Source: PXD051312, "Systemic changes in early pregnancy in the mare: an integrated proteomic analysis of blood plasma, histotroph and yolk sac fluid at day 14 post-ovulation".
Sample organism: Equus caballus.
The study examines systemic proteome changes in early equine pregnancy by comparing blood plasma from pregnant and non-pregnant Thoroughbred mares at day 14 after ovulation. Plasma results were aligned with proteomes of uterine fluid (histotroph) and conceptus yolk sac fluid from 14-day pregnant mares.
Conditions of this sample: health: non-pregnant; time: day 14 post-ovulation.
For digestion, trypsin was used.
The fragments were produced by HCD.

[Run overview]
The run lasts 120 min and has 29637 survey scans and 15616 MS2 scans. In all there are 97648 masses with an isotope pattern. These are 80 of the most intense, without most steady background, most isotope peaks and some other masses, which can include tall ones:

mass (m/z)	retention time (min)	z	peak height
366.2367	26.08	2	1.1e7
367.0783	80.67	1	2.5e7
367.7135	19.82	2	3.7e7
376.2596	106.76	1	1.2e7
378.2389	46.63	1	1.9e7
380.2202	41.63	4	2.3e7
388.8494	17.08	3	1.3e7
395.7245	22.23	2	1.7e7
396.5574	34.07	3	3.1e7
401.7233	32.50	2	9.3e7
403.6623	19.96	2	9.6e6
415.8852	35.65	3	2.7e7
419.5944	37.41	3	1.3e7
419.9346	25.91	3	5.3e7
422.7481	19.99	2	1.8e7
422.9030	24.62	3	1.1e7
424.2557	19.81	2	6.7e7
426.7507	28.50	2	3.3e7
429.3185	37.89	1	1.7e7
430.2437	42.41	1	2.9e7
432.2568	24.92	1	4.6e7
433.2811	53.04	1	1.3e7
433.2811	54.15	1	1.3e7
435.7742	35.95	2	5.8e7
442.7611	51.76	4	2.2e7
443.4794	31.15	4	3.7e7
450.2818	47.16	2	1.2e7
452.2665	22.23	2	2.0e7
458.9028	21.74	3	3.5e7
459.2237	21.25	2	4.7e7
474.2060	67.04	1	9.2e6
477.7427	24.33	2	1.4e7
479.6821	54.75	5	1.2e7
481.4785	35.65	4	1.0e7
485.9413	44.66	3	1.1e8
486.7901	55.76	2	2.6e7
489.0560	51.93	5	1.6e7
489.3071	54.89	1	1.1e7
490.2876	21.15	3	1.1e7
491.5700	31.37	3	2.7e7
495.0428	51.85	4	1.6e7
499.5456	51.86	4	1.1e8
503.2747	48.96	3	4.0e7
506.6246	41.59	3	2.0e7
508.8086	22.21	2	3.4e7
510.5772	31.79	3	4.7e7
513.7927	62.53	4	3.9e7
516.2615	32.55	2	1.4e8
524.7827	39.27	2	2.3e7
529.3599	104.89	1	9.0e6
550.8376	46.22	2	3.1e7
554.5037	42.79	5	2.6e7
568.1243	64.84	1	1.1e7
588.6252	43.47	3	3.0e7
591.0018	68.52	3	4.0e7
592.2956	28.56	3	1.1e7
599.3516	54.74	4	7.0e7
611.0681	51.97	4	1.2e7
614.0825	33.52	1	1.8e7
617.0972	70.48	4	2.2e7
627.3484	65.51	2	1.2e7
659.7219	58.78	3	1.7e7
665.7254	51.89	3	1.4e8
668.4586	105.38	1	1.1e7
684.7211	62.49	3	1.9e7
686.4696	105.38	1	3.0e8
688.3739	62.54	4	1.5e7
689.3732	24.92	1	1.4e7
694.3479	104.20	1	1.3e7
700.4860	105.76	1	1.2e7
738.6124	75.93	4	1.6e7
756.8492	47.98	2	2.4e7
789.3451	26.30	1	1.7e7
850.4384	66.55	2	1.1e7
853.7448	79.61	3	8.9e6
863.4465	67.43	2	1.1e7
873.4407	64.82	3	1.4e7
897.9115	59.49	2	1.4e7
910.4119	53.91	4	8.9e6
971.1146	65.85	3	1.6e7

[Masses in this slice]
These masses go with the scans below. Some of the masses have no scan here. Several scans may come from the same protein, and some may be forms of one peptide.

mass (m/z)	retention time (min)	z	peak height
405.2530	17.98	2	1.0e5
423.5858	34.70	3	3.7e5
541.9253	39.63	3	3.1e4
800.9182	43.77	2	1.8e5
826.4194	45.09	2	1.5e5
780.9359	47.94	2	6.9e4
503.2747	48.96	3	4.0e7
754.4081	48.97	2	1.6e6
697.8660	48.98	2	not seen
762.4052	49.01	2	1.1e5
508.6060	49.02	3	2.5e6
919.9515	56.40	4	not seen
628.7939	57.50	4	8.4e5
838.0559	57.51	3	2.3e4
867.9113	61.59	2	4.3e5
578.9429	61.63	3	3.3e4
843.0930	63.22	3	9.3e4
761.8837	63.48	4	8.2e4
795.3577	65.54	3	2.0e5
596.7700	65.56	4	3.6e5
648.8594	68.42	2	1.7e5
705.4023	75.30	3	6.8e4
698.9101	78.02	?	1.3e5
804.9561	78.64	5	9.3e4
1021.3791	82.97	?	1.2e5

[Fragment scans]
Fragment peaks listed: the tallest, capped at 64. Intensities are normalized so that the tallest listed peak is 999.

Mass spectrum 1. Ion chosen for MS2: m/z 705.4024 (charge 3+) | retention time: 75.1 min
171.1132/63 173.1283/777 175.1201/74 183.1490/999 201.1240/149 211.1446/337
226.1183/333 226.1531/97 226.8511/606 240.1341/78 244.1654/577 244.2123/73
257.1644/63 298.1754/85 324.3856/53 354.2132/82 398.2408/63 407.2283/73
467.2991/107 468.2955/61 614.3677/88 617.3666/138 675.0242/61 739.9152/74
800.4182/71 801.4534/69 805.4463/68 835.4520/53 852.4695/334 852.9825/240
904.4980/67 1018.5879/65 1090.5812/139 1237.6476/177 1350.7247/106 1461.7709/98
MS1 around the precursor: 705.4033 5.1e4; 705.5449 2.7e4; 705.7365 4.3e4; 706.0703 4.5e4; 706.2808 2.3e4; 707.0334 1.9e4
Proposed peptides:
1) SIPIPQKLFGEVTSPLYPK (high, 99%)
Source protein: Complement C1r subcomponent (C1R, F6Z5L1)
Identified fragments:
int. IP-28 183.1490
a_2 173.1283
y_2 244.1654
int. IP 211.1446
y_15^2 852.4695
int. PQ 226.1183
y_11 1237.6476
b_2 201.1240
y_10 1090.5812
y_5 617.3666
int. IPQK 467.2991
y_12 1350.7247
y_2-18 226.1531
int. PQKLF 614.3677
b_3 298.1754
int. PQK 354.2132
y_13^2 739.9152
y_3 407.2283
y_7 805.4463

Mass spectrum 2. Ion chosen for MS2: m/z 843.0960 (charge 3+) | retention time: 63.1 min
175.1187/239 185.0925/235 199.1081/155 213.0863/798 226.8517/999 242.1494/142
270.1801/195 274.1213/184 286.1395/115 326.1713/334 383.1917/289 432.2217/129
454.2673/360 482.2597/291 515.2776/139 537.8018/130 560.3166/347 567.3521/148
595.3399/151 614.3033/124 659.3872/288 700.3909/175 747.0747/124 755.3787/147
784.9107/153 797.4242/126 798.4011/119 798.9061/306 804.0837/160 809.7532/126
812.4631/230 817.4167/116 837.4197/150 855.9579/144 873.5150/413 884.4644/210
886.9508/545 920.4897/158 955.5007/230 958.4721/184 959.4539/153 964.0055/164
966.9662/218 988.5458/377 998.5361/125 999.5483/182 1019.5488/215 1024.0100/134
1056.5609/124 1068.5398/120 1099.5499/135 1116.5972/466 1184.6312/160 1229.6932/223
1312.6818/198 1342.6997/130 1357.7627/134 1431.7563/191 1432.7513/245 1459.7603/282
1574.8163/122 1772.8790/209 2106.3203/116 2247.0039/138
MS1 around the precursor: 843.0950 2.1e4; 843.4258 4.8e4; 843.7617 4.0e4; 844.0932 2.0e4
Proposed peptides:
1) PDLGVLC[+57.0215]PTGC[+57.0215]QLQDTLVKQER (high, 99%)
Source protein: Fibrinogen beta chain (FGB, F6PH38)
Identified fragments:
b_2 213.0863
y_15^2 886.9508
y_9 1116.5972
y_7 873.5150
y_8 988.5458
a_5 454.2673
y_4 560.3166
b_3 326.1713
b_5 482.2597
b_4 383.1917
y_5 659.3872
y_1 175.1187
a_2 185.0925
y_10 1229.6932
y_16^2 966.9662
y_15 1772.8790
int. LGV 270.1801
y_16-17^2 958.4721
int. LC[+57.0215] 274.1213
int. PT 199.1081
b_6 595.3399
precursor-17^3 837.4197
a_6 567.3521
b_7 755.3787
int. QL 242.1494
y_11 1357.7627
y_3 432.2217
y_13 1574.8163
int. DLG 286.1395

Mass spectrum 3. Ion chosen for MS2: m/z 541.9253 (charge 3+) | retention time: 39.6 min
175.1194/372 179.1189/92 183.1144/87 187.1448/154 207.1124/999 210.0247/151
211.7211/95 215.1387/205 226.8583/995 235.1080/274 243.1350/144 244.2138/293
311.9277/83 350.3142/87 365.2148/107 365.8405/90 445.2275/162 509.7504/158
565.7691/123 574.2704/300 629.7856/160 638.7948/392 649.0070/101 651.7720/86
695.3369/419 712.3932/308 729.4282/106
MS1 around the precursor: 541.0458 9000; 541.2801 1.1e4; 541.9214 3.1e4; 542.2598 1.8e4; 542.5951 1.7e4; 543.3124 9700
Proposed peptides:
1) AYLEEEC[+57.0215]PGMLRR (high, 99%)
Source protein: Zinc-alpha-2-glycoprotein (AZGP1, A0A3Q2I8Y6)
Identified fragments:
a_2 207.1124
y_11^2 695.3369
y_10^2 638.7948
y_1 175.1194
y_6-17 712.3932
y_9^2 574.2704
b_2 235.1080
int. LE-28 215.1387
y_7^2 445.2275
y_10-18^2 629.7856
y_8^2 509.7504
int. LE 243.1350
y_6^2 365.2148
y_6 729.4282

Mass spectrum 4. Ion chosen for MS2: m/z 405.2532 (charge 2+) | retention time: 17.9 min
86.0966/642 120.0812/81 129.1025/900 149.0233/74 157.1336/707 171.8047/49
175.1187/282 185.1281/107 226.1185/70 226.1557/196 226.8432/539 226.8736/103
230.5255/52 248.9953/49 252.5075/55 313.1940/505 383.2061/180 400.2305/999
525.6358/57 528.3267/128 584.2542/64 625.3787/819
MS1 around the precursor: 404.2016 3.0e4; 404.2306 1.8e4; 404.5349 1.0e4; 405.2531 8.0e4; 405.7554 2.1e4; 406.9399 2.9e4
Proposed peptides:
1) ALPKPQR (fairly high, 95%)
Source protein: Hemopexin (HPX, F6X1I8)
Identified fragments:
y_3 400.2305
y_5 625.3787
a_2 157.1336
imm(L/I) 86.0966
y_5^2 313.1940
y_1 175.1187
int. PK 226.1557
y_3-17 383.2061
y_4 528.3267
b_2 185.1281
int. PQ 226.1185

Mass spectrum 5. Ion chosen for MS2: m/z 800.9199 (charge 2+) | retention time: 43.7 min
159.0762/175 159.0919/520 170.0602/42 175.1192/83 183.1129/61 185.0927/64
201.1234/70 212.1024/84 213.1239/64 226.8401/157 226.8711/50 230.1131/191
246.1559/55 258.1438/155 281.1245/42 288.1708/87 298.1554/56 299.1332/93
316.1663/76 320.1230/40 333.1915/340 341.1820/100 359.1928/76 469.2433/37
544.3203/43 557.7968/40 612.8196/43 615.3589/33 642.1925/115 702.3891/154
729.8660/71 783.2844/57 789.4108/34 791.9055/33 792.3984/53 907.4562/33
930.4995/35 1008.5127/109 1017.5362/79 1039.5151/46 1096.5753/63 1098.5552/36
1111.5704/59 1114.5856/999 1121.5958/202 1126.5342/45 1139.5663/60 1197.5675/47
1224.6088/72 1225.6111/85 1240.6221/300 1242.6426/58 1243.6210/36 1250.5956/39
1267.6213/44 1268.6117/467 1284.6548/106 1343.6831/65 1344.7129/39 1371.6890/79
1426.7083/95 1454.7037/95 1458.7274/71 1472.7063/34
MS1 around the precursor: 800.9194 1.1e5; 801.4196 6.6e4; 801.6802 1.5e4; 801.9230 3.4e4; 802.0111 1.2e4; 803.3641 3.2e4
Proposed peptides:
1) SSLAQPLSVLWDER (low, 45%)
2) SIGTANRPMGAGEALR (very low, 10%)
Source protein: Zinc-alpha-2-glycoprotein (AZGP1, A0A3Q2I8Y6), if the peptide is right
Identified fragments (first sequence):
y_9 1114.5856
imm(W) 159.0919
b_4-18 341.1820
b_13 1426.7083
y_10-17 1225.6111
y_1 175.1192
y_8 1017.5362
b_4 359.1928
y_9-18 1096.5753
y_10 1242.6426
precursor-17^2 792.3984
y_10-18^2 612.8196
y_9^2 557.7968
b_5-18 469.2433
precursor-18^2 791.9055

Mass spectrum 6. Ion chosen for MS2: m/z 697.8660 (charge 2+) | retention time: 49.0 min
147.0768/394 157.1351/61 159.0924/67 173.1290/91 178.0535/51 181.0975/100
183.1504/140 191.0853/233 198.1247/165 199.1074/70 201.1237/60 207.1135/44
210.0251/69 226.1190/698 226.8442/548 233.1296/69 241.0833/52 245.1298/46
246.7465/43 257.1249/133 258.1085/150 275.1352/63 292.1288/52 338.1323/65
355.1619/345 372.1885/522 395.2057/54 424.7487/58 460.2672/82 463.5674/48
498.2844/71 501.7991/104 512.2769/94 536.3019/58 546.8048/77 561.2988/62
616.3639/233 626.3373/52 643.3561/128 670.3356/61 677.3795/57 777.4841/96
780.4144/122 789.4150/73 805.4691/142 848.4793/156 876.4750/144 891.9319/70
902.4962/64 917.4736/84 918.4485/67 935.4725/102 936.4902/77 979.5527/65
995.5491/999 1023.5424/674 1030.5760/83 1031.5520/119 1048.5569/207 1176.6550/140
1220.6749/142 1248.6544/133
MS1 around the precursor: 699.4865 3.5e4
Proposed peptides:
1) SMKIRPYFPQQ (high, 99%)
Source protein: Fibrinogen beta chain (FGB, F6PH38)
Identified fragments:
a_8 995.5491
b_8 1023.5424
y_3 372.1885
y_1 147.0768
y_3-17 355.1619
a_2 191.0853
b_5 616.3639
y_8 1048.5569
a_7 848.4793
y_2-17 258.1085
b_7 876.4750
y_9 1176.6550
y_2-18 257.1249
b_10 1248.6544
y_7 935.4725
b_8^2 512.2769
y_7-17 918.4485
y_2 275.1352

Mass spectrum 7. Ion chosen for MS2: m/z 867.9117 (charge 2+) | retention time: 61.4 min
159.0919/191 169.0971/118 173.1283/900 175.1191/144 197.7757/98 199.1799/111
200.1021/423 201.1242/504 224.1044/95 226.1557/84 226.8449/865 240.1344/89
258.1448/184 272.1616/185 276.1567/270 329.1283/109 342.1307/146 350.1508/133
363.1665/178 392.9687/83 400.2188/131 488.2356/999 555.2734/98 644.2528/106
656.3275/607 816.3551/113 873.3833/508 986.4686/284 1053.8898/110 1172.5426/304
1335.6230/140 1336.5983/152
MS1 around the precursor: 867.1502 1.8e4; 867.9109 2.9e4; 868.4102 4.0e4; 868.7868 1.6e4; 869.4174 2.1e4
Proposed peptides:
1) SIAQYWLGC[+57.0215]PAPDEK (high, 99%)
Source protein: Vitronectin (VTN, F6V881)
Identified fragments:
y_4 488.2356
a_2 173.1283
y_6 656.3275
y_8 873.3833
b_2 201.1242
int. AQ 200.1021
y_10 1172.5426
y_9 986.4686
y_2 276.1567
imm(W) 159.0919
b_3 272.1616
y_2-18 258.1448
int. AQY 363.1665
int. PDE 342.1307
y_11 1335.6230
int. YW 350.1508
b_4 400.2188
int. PA 169.0971
y_7 816.3551
int. C[+57.0215]PA 329.1283

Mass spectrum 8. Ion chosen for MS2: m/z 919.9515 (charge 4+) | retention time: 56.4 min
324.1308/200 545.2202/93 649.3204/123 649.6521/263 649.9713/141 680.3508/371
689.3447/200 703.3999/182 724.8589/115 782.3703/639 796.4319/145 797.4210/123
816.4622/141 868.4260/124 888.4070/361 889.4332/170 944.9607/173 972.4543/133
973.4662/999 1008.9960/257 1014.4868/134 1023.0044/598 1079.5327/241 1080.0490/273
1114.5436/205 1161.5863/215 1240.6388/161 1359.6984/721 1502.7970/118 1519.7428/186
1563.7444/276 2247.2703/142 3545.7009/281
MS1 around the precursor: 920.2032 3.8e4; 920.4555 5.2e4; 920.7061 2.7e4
Proposed peptides:
1) VERKAPDAGGC[+57.0215]VHADPDLGVLC[+57.0215]PTGC[+57.0215]QLQDTLVK (fairly high, 90%)
Source protein: Fibrinogen beta chain (FGB, F6PH38)
Identified fragments:
b_19^2 973.4662
y_12 1359.6984
b_15^2 782.3703
b_20^2 1023.0044
y_12^2 680.3508
b_17^2 888.4070
b_15 1563.7444
b_19^3 M+1 649.6521
y_18^2 1008.9960
b_21^2 1079.5327
y_10 1161.5863
int. HAD 324.1308
b_13^2 689.3447
y_13 1519.7428
y_6 703.3999
b_18^2 944.9607
b_7 796.4319
b_20-17^2 1014.4868
b_19^3 649.3204
b_14^2 724.8589

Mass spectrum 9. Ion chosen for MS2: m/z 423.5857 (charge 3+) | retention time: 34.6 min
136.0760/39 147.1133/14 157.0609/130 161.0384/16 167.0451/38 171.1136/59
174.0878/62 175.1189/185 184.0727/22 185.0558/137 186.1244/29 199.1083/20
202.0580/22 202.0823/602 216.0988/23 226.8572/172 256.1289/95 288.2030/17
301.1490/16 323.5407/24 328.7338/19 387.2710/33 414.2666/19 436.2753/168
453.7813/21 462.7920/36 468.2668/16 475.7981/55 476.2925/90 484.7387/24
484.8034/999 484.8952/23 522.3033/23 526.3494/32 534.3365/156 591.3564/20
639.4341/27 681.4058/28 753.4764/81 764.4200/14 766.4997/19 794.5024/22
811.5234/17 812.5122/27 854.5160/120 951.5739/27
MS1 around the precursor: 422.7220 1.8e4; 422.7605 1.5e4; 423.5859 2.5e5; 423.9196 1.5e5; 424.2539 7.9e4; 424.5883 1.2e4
Proposed peptides:
1) SNVPTNIRVLR (high, 99%)
Source protein: Fibrinogen beta chain (FGB, F6PH38)
Identified fragments:
y_8^2 484.8034
b_2 202.0823
y_1 175.1189
y_7^2 436.2753
y_9^2 534.3365
b_2-17 185.0558
y_7-17 854.5160
y_8-17^2 476.2925
y_6-17 753.4764
a_2 174.0878
int. PT-28 171.1136
y_8-18^2 475.7981
y_3 387.2710
y_4-17 526.3494
int. PTNIRV 681.4058
y_8-17 951.5739
y_5-17 639.4341
y_8^3 323.5407
int. TN 216.0988
b_2-18 184.0727
int. PT 199.1083
y_10^2 591.3564
y_5^2 328.7338
y_2 288.2030
b_3 301.1490

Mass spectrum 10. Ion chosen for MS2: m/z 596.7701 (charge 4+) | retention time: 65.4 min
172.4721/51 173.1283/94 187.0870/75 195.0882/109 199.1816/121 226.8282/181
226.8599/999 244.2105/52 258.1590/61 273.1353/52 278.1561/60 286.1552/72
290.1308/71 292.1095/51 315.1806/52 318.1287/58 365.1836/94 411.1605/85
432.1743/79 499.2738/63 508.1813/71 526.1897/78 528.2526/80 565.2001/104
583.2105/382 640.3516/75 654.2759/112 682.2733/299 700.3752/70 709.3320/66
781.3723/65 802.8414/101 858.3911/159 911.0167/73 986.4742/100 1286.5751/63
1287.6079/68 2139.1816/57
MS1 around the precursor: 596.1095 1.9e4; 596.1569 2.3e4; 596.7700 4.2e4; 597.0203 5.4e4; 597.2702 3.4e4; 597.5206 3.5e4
Proposed peptides:
1) HGTDDGVVWMNWKGSWYSMK (high, 99%)
Source protein: Fibrinogen beta chain (FGB, F6PH38)
Identified fragments:
b_6 583.2105
b_7 682.2733
y_7 858.3911
b_2 195.0882
b_6-18 565.2001
y_8 986.4742
y_3 365.1836
b_4 411.1605
y_4 528.2526
b_5 526.1897
b_5-18 508.1813
y_11^2 709.3320
y_10 1286.5751
y_2 278.1561
b_6^2 292.1095

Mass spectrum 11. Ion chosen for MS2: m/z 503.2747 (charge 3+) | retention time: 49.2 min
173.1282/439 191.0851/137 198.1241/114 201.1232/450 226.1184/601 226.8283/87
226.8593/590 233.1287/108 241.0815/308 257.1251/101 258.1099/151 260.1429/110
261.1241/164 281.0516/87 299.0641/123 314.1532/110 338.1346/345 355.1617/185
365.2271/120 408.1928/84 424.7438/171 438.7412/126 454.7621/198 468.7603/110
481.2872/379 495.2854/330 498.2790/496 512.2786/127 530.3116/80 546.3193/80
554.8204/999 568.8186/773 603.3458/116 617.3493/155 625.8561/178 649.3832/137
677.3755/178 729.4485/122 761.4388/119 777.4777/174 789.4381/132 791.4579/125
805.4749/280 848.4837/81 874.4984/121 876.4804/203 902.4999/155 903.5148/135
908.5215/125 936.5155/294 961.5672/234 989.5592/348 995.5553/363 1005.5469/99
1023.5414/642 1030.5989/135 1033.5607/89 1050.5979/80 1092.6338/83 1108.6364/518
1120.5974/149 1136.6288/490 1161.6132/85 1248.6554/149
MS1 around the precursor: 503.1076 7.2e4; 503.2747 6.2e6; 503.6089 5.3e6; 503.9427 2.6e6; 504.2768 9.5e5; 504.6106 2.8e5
Relative to scan 6, the neutral mass is about 113.08 Da heavier. Shifted by that mass, divided by the ion's charge: scan 6's b_5 to 729.4485 (b_6 here), b_7 to 989.5592 (b_8 here), b_8 to 1136.6288 (b_9 here), b_8^2 to 568.8186 (b_9^2 here).
Proposed peptides:
1) ISMKIRPYFPQQ (fairly high, 90%)
Source protein: Fibrinogen beta chain (FGB, F6PH38)
Identified fragments:
b_9^2 568.8186
a_9 1108.6364
b_9 1136.6288
b_2 201.1232
a_2 173.1282
b_8 989.5592
b_8^2 495.2854
a_8 961.5672
y_3-17 355.1617
b_10^2 617.3493
y_2-17 258.1099
b_6 729.4485
b_6^2 365.2271
b_3-18 314.1532
y_2-18 257.1251
int. PYF 408.1928
int. IRPY 530.3116

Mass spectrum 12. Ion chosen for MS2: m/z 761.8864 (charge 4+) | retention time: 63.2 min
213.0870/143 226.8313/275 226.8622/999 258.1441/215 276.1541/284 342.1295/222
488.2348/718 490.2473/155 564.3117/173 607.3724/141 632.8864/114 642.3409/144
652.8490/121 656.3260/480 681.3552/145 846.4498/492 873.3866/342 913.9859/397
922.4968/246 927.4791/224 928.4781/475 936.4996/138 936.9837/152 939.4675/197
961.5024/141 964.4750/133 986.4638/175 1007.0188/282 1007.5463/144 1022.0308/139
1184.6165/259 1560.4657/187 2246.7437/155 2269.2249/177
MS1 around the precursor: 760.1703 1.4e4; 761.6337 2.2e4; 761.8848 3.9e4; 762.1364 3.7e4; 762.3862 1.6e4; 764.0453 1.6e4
Proposed peptides:
1) QVDTVRPPYPRSIAQYWLGC[+57.0215]PAPDEK via the M+1 peak (fairly high, 90%)
Source protein: Vitronectin (VTN, F6V881)
Identified fragments:
y_4 488.2348
b_15-17^2 846.4498
y_6 656.3260
y_8 873.3866
y_2 276.1541
b_16-18^2 927.4791
int. PDE 342.1295
y_2-18 258.1441
y_24^3 939.4675
y_9 986.4638
b_16^2 936.4996

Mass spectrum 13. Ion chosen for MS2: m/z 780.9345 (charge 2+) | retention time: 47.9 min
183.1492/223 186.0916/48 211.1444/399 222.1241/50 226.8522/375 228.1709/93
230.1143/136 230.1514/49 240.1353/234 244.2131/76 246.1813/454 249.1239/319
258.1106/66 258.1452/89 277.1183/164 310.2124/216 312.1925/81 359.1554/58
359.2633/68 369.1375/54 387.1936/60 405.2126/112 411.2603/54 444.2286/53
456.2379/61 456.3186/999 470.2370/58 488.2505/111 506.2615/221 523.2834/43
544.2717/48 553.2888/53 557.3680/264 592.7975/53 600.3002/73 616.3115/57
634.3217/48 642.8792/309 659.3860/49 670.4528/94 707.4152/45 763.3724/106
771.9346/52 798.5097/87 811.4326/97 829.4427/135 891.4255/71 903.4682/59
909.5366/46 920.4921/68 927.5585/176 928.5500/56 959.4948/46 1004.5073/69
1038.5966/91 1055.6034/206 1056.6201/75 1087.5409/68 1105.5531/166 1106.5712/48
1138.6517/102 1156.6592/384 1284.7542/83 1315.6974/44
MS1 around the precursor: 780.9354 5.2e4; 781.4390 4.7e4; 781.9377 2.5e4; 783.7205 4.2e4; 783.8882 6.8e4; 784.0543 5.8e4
Proposed peptides:
1) FEKTQEQLTPLVK (high, 99%)
Source protein: Apolipoprotein A-II (APOA2, A0A9L0R4P3)
Identified fragments:
y_4 456.3186
y_2 246.1813
int. PL 211.1444
y_10 1156.6592
a_2 249.1239
y_11^2 642.8792
y_5 557.3680
int. EK-18 240.1353
int. PL-28 183.1492
b_4 506.2615
int. PLV 310.2124
y_9 1055.6034
y_8 927.5585
b_9 1105.5531
b_2 277.1183
int. TQ 230.1143
b_3 405.2126
b_4-18 488.2505
b_6 763.3724
y_10-18 1138.6517
y_6 670.4528
y_2-18 228.1709
y_9-17 1038.5966
int. EK 258.1452
y_7 798.5097
y_11 1284.7542
int. LTP 312.1925
b_7 891.4255
b_8 1004.5073
b_9-18 1087.5409
y_3 359.2633
int. QE 258.1106
int. TQE 359.1554
b_5-18 616.3115
int. TPLV 411.2603
b_9^2 553.2888
b_10-18^2 592.7975
precursor-18^2 771.9346
int. KT 230.1514
b_9-18^2 544.2717
b_5 634.3217
y_8-18 909.5366
b_11 1315.6974

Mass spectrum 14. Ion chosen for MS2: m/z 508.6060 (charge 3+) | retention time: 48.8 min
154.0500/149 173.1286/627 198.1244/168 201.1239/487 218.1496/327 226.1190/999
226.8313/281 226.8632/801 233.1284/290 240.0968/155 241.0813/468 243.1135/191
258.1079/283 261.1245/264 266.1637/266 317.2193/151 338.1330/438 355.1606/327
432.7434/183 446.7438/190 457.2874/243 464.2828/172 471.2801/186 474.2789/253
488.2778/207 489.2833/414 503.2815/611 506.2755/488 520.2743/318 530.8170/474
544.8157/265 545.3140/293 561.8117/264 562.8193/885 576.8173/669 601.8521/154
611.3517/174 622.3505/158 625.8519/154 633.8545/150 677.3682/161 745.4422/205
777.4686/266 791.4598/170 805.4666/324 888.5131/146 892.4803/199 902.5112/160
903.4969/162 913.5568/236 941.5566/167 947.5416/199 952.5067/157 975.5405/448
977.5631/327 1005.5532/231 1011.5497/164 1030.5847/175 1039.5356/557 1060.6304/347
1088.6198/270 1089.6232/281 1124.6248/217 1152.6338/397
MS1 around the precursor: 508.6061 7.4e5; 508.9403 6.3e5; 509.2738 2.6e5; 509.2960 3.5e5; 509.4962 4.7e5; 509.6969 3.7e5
Compared with scan 11, this peptide measures about 15.99 Da heavier. Shared peaks include that scan's b_2. Moved by the same mass, divided by the ion's charge: scan 11's b_6 to 745.4422, b_8 to 1005.5532, b_8^2 to 503.2815, b_9 to 1152.6338, b_9^2 to 576.8173.
Proposed peptides:
1) ISM[+15.9949]KIRPYFPQQ (fairly high, 90%)
Source protein: Fibrinogen beta chain (FGB, F6PH38)
Identified fragments:
b_9^2 576.8173
a_2 173.1286
b_8^2 503.2815
b_2 201.1239
b_9 1152.6338
y_3-17 355.1606
a_8 977.5631
y_2-17 258.1079
b_8 1005.5532
a_9 1124.6248
b_6 745.4422
b_8-64 941.5566

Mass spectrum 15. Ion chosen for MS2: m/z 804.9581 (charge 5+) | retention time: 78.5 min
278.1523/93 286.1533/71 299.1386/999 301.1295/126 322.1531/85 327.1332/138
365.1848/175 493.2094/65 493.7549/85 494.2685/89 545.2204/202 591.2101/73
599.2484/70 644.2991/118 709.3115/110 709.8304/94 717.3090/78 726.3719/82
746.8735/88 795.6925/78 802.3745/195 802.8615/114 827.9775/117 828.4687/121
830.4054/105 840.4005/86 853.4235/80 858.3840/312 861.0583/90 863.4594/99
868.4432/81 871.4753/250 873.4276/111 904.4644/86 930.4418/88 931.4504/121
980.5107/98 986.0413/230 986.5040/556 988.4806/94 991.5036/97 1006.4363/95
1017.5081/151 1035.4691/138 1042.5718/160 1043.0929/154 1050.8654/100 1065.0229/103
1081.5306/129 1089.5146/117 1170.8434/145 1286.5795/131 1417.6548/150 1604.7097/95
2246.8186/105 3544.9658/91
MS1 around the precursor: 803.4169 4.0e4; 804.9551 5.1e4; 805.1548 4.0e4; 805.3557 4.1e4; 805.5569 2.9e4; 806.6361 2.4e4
Proposed peptides:
1) YYWGGQYSWDMAKHGTDDGVVWMNWKGSWYSMK via the M+1 peak (low, 55%)
Source protein: Fibrinogen beta chain (FGB, F6PH38), if the peptide is right
Identified fragments:
a_2 299.1386
y_7 858.3840
y_12^2 802.3745
y_3 365.1848
y_11 1417.6548
b_2 327.1332
y_10 1286.5795
int. WGG 301.1295
y_11^2 709.3115
y_2 278.1523

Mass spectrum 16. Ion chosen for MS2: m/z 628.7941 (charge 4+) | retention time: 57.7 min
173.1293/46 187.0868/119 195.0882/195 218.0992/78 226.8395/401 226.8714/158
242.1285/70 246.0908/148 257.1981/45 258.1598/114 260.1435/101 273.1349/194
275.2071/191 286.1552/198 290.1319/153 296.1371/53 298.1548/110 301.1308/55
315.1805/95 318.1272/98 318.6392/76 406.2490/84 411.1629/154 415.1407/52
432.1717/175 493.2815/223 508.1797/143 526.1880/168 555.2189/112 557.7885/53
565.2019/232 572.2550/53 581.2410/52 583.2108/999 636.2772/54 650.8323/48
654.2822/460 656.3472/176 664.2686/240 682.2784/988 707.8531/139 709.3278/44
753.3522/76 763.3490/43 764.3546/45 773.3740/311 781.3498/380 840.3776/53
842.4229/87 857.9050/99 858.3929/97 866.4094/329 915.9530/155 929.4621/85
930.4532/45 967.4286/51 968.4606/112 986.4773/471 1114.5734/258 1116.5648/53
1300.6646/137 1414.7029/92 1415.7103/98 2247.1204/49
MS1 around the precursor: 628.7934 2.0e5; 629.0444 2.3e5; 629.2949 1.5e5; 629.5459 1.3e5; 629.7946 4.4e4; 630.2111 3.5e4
Against scan 10, this peptide measures about 128.10 Da heavier. Recurring here: that scan's b_2, b_4, b_5, b_6 and b_7. Moved by the same mass: scan 10's y_2 to 406.2490 (y_3 here), y_3 to 493.2815 (y_4 here), y_4 to 656.3472 (y_5 here), y_7 to 986.4773 (y_8 here), y_8 to 1114.5734 (y_9 here).
Proposed peptides:
1) HGTDDGVVWMNWKGSWYSMKK (high, 99%)
Source protein: Fibrinogen beta chain (FGB, F6PH38)
Identified fragments:
b_6 583.2108
b_7 682.2784
y_8 986.4773
a_7 654.2822
b_8 781.3498
y_13^2 866.4094
y_12^2 773.3740
y_9 1114.5734
b_7-18 664.2686
b_6-18 565.2019
y_4 493.2815
int. VW 286.1552
b_2 195.0882
int. NW-28 273.1349
y_2 275.2071
y_5 656.3472
int. WMN 432.1717
b_5 526.1880
y_14^2 915.9530
b_4 411.1629
int. WM-28 290.1319
int. MN 246.0908
b_5-18 508.1797
y_11^2 707.8531
y_10 1300.6646
int. VW-28 258.1598
a_6 555.2189
y_8-18 968.4606
int. MK 260.1435
y_13-17^2 857.9050
y_11 M+1 1415.7103
int. WM 318.1272
int. WK 315.1805
y_11 1414.7029
y_6 842.4229
y_7 929.4621
y_3 406.2490
a_8 753.3522
int. NW 301.1308
b_3 296.1371
y_9^2 557.7885
b_9 967.4286
y_10^2 650.8323
y_2-18 257.1981
y_12-18^2 764.3546
b_8-18 763.3490

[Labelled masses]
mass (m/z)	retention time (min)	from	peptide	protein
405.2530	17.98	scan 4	ALPKPQR	HPX
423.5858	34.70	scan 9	SNVPTNIRVLR	FGB
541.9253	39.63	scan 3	AYLEEEC[+57.0215]PGMLRR	AZGP1
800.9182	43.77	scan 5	SSLAQPLSVLWDER (only a guess)	AZGP1, if the peptide is right
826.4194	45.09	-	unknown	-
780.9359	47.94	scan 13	FEKTQEQLTPLVK	APOA2
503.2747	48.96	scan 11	ISMKIRPYFPQQ	FGB
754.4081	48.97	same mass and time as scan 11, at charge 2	ISMKIRPYFPQQ	FGB
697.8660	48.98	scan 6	SMKIRPYFPQQ	FGB
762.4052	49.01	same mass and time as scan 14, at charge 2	ISM[+15.9949]KIRPYFPQQ	FGB
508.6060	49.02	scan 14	ISM[+15.9949]KIRPYFPQQ	FGB
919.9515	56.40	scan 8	VERKAPDAGGC[+57.0215]VHADPDLGVLC[+57.0215]PTGC[+57.0215]QLQDTLVK	FGB
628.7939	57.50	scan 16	HGTDDGVVWMNWKGSWYSMKK	FGB
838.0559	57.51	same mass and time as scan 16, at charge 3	HGTDDGVVWMNWKGSWYSMKK	FGB
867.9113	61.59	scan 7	SIAQYWLGC[+57.0215]PAPDEK	VTN
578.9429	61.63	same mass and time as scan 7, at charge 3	SIAQYWLGC[+57.0215]PAPDEK	VTN
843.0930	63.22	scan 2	PDLGVLC[+57.0215]PTGC[+57.0215]QLQDTLVKQER	FGB
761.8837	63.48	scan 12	QVDTVRPPYPRSIAQYWLGC[+57.0215]PAPDEK via the M+1 peak	VTN
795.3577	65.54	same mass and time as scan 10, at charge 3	HGTDDGVVWMNWKGSWYSMK	FGB
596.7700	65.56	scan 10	HGTDDGVVWMNWKGSWYSMK	FGB
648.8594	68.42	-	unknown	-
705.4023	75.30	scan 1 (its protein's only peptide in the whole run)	SIPIPQKLFGEVTSPLYPK	C1R (rests on one peptide)
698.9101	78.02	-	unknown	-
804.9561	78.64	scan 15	YYWGGQYSWDMAKHGTDDGVVWMNWKGSWYSMK via the M+1 peak (uncertain)	FGB, if the peptide is right
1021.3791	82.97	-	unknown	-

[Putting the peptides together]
- Scans 2, 6, 8, 9, 10, 11, 14 and 16: 7 peptides of Fibrinogen beta chain (FGB, F6PH38). These scans cover residues 89-125, 193-203 and 463-495 of its 495 residues. Scan 15 may belong here too.
- Scans 7 and 12: 2 peptides of Vitronectin (VTN, F6V881). These scans cover residues 460-485 of its 485 residues.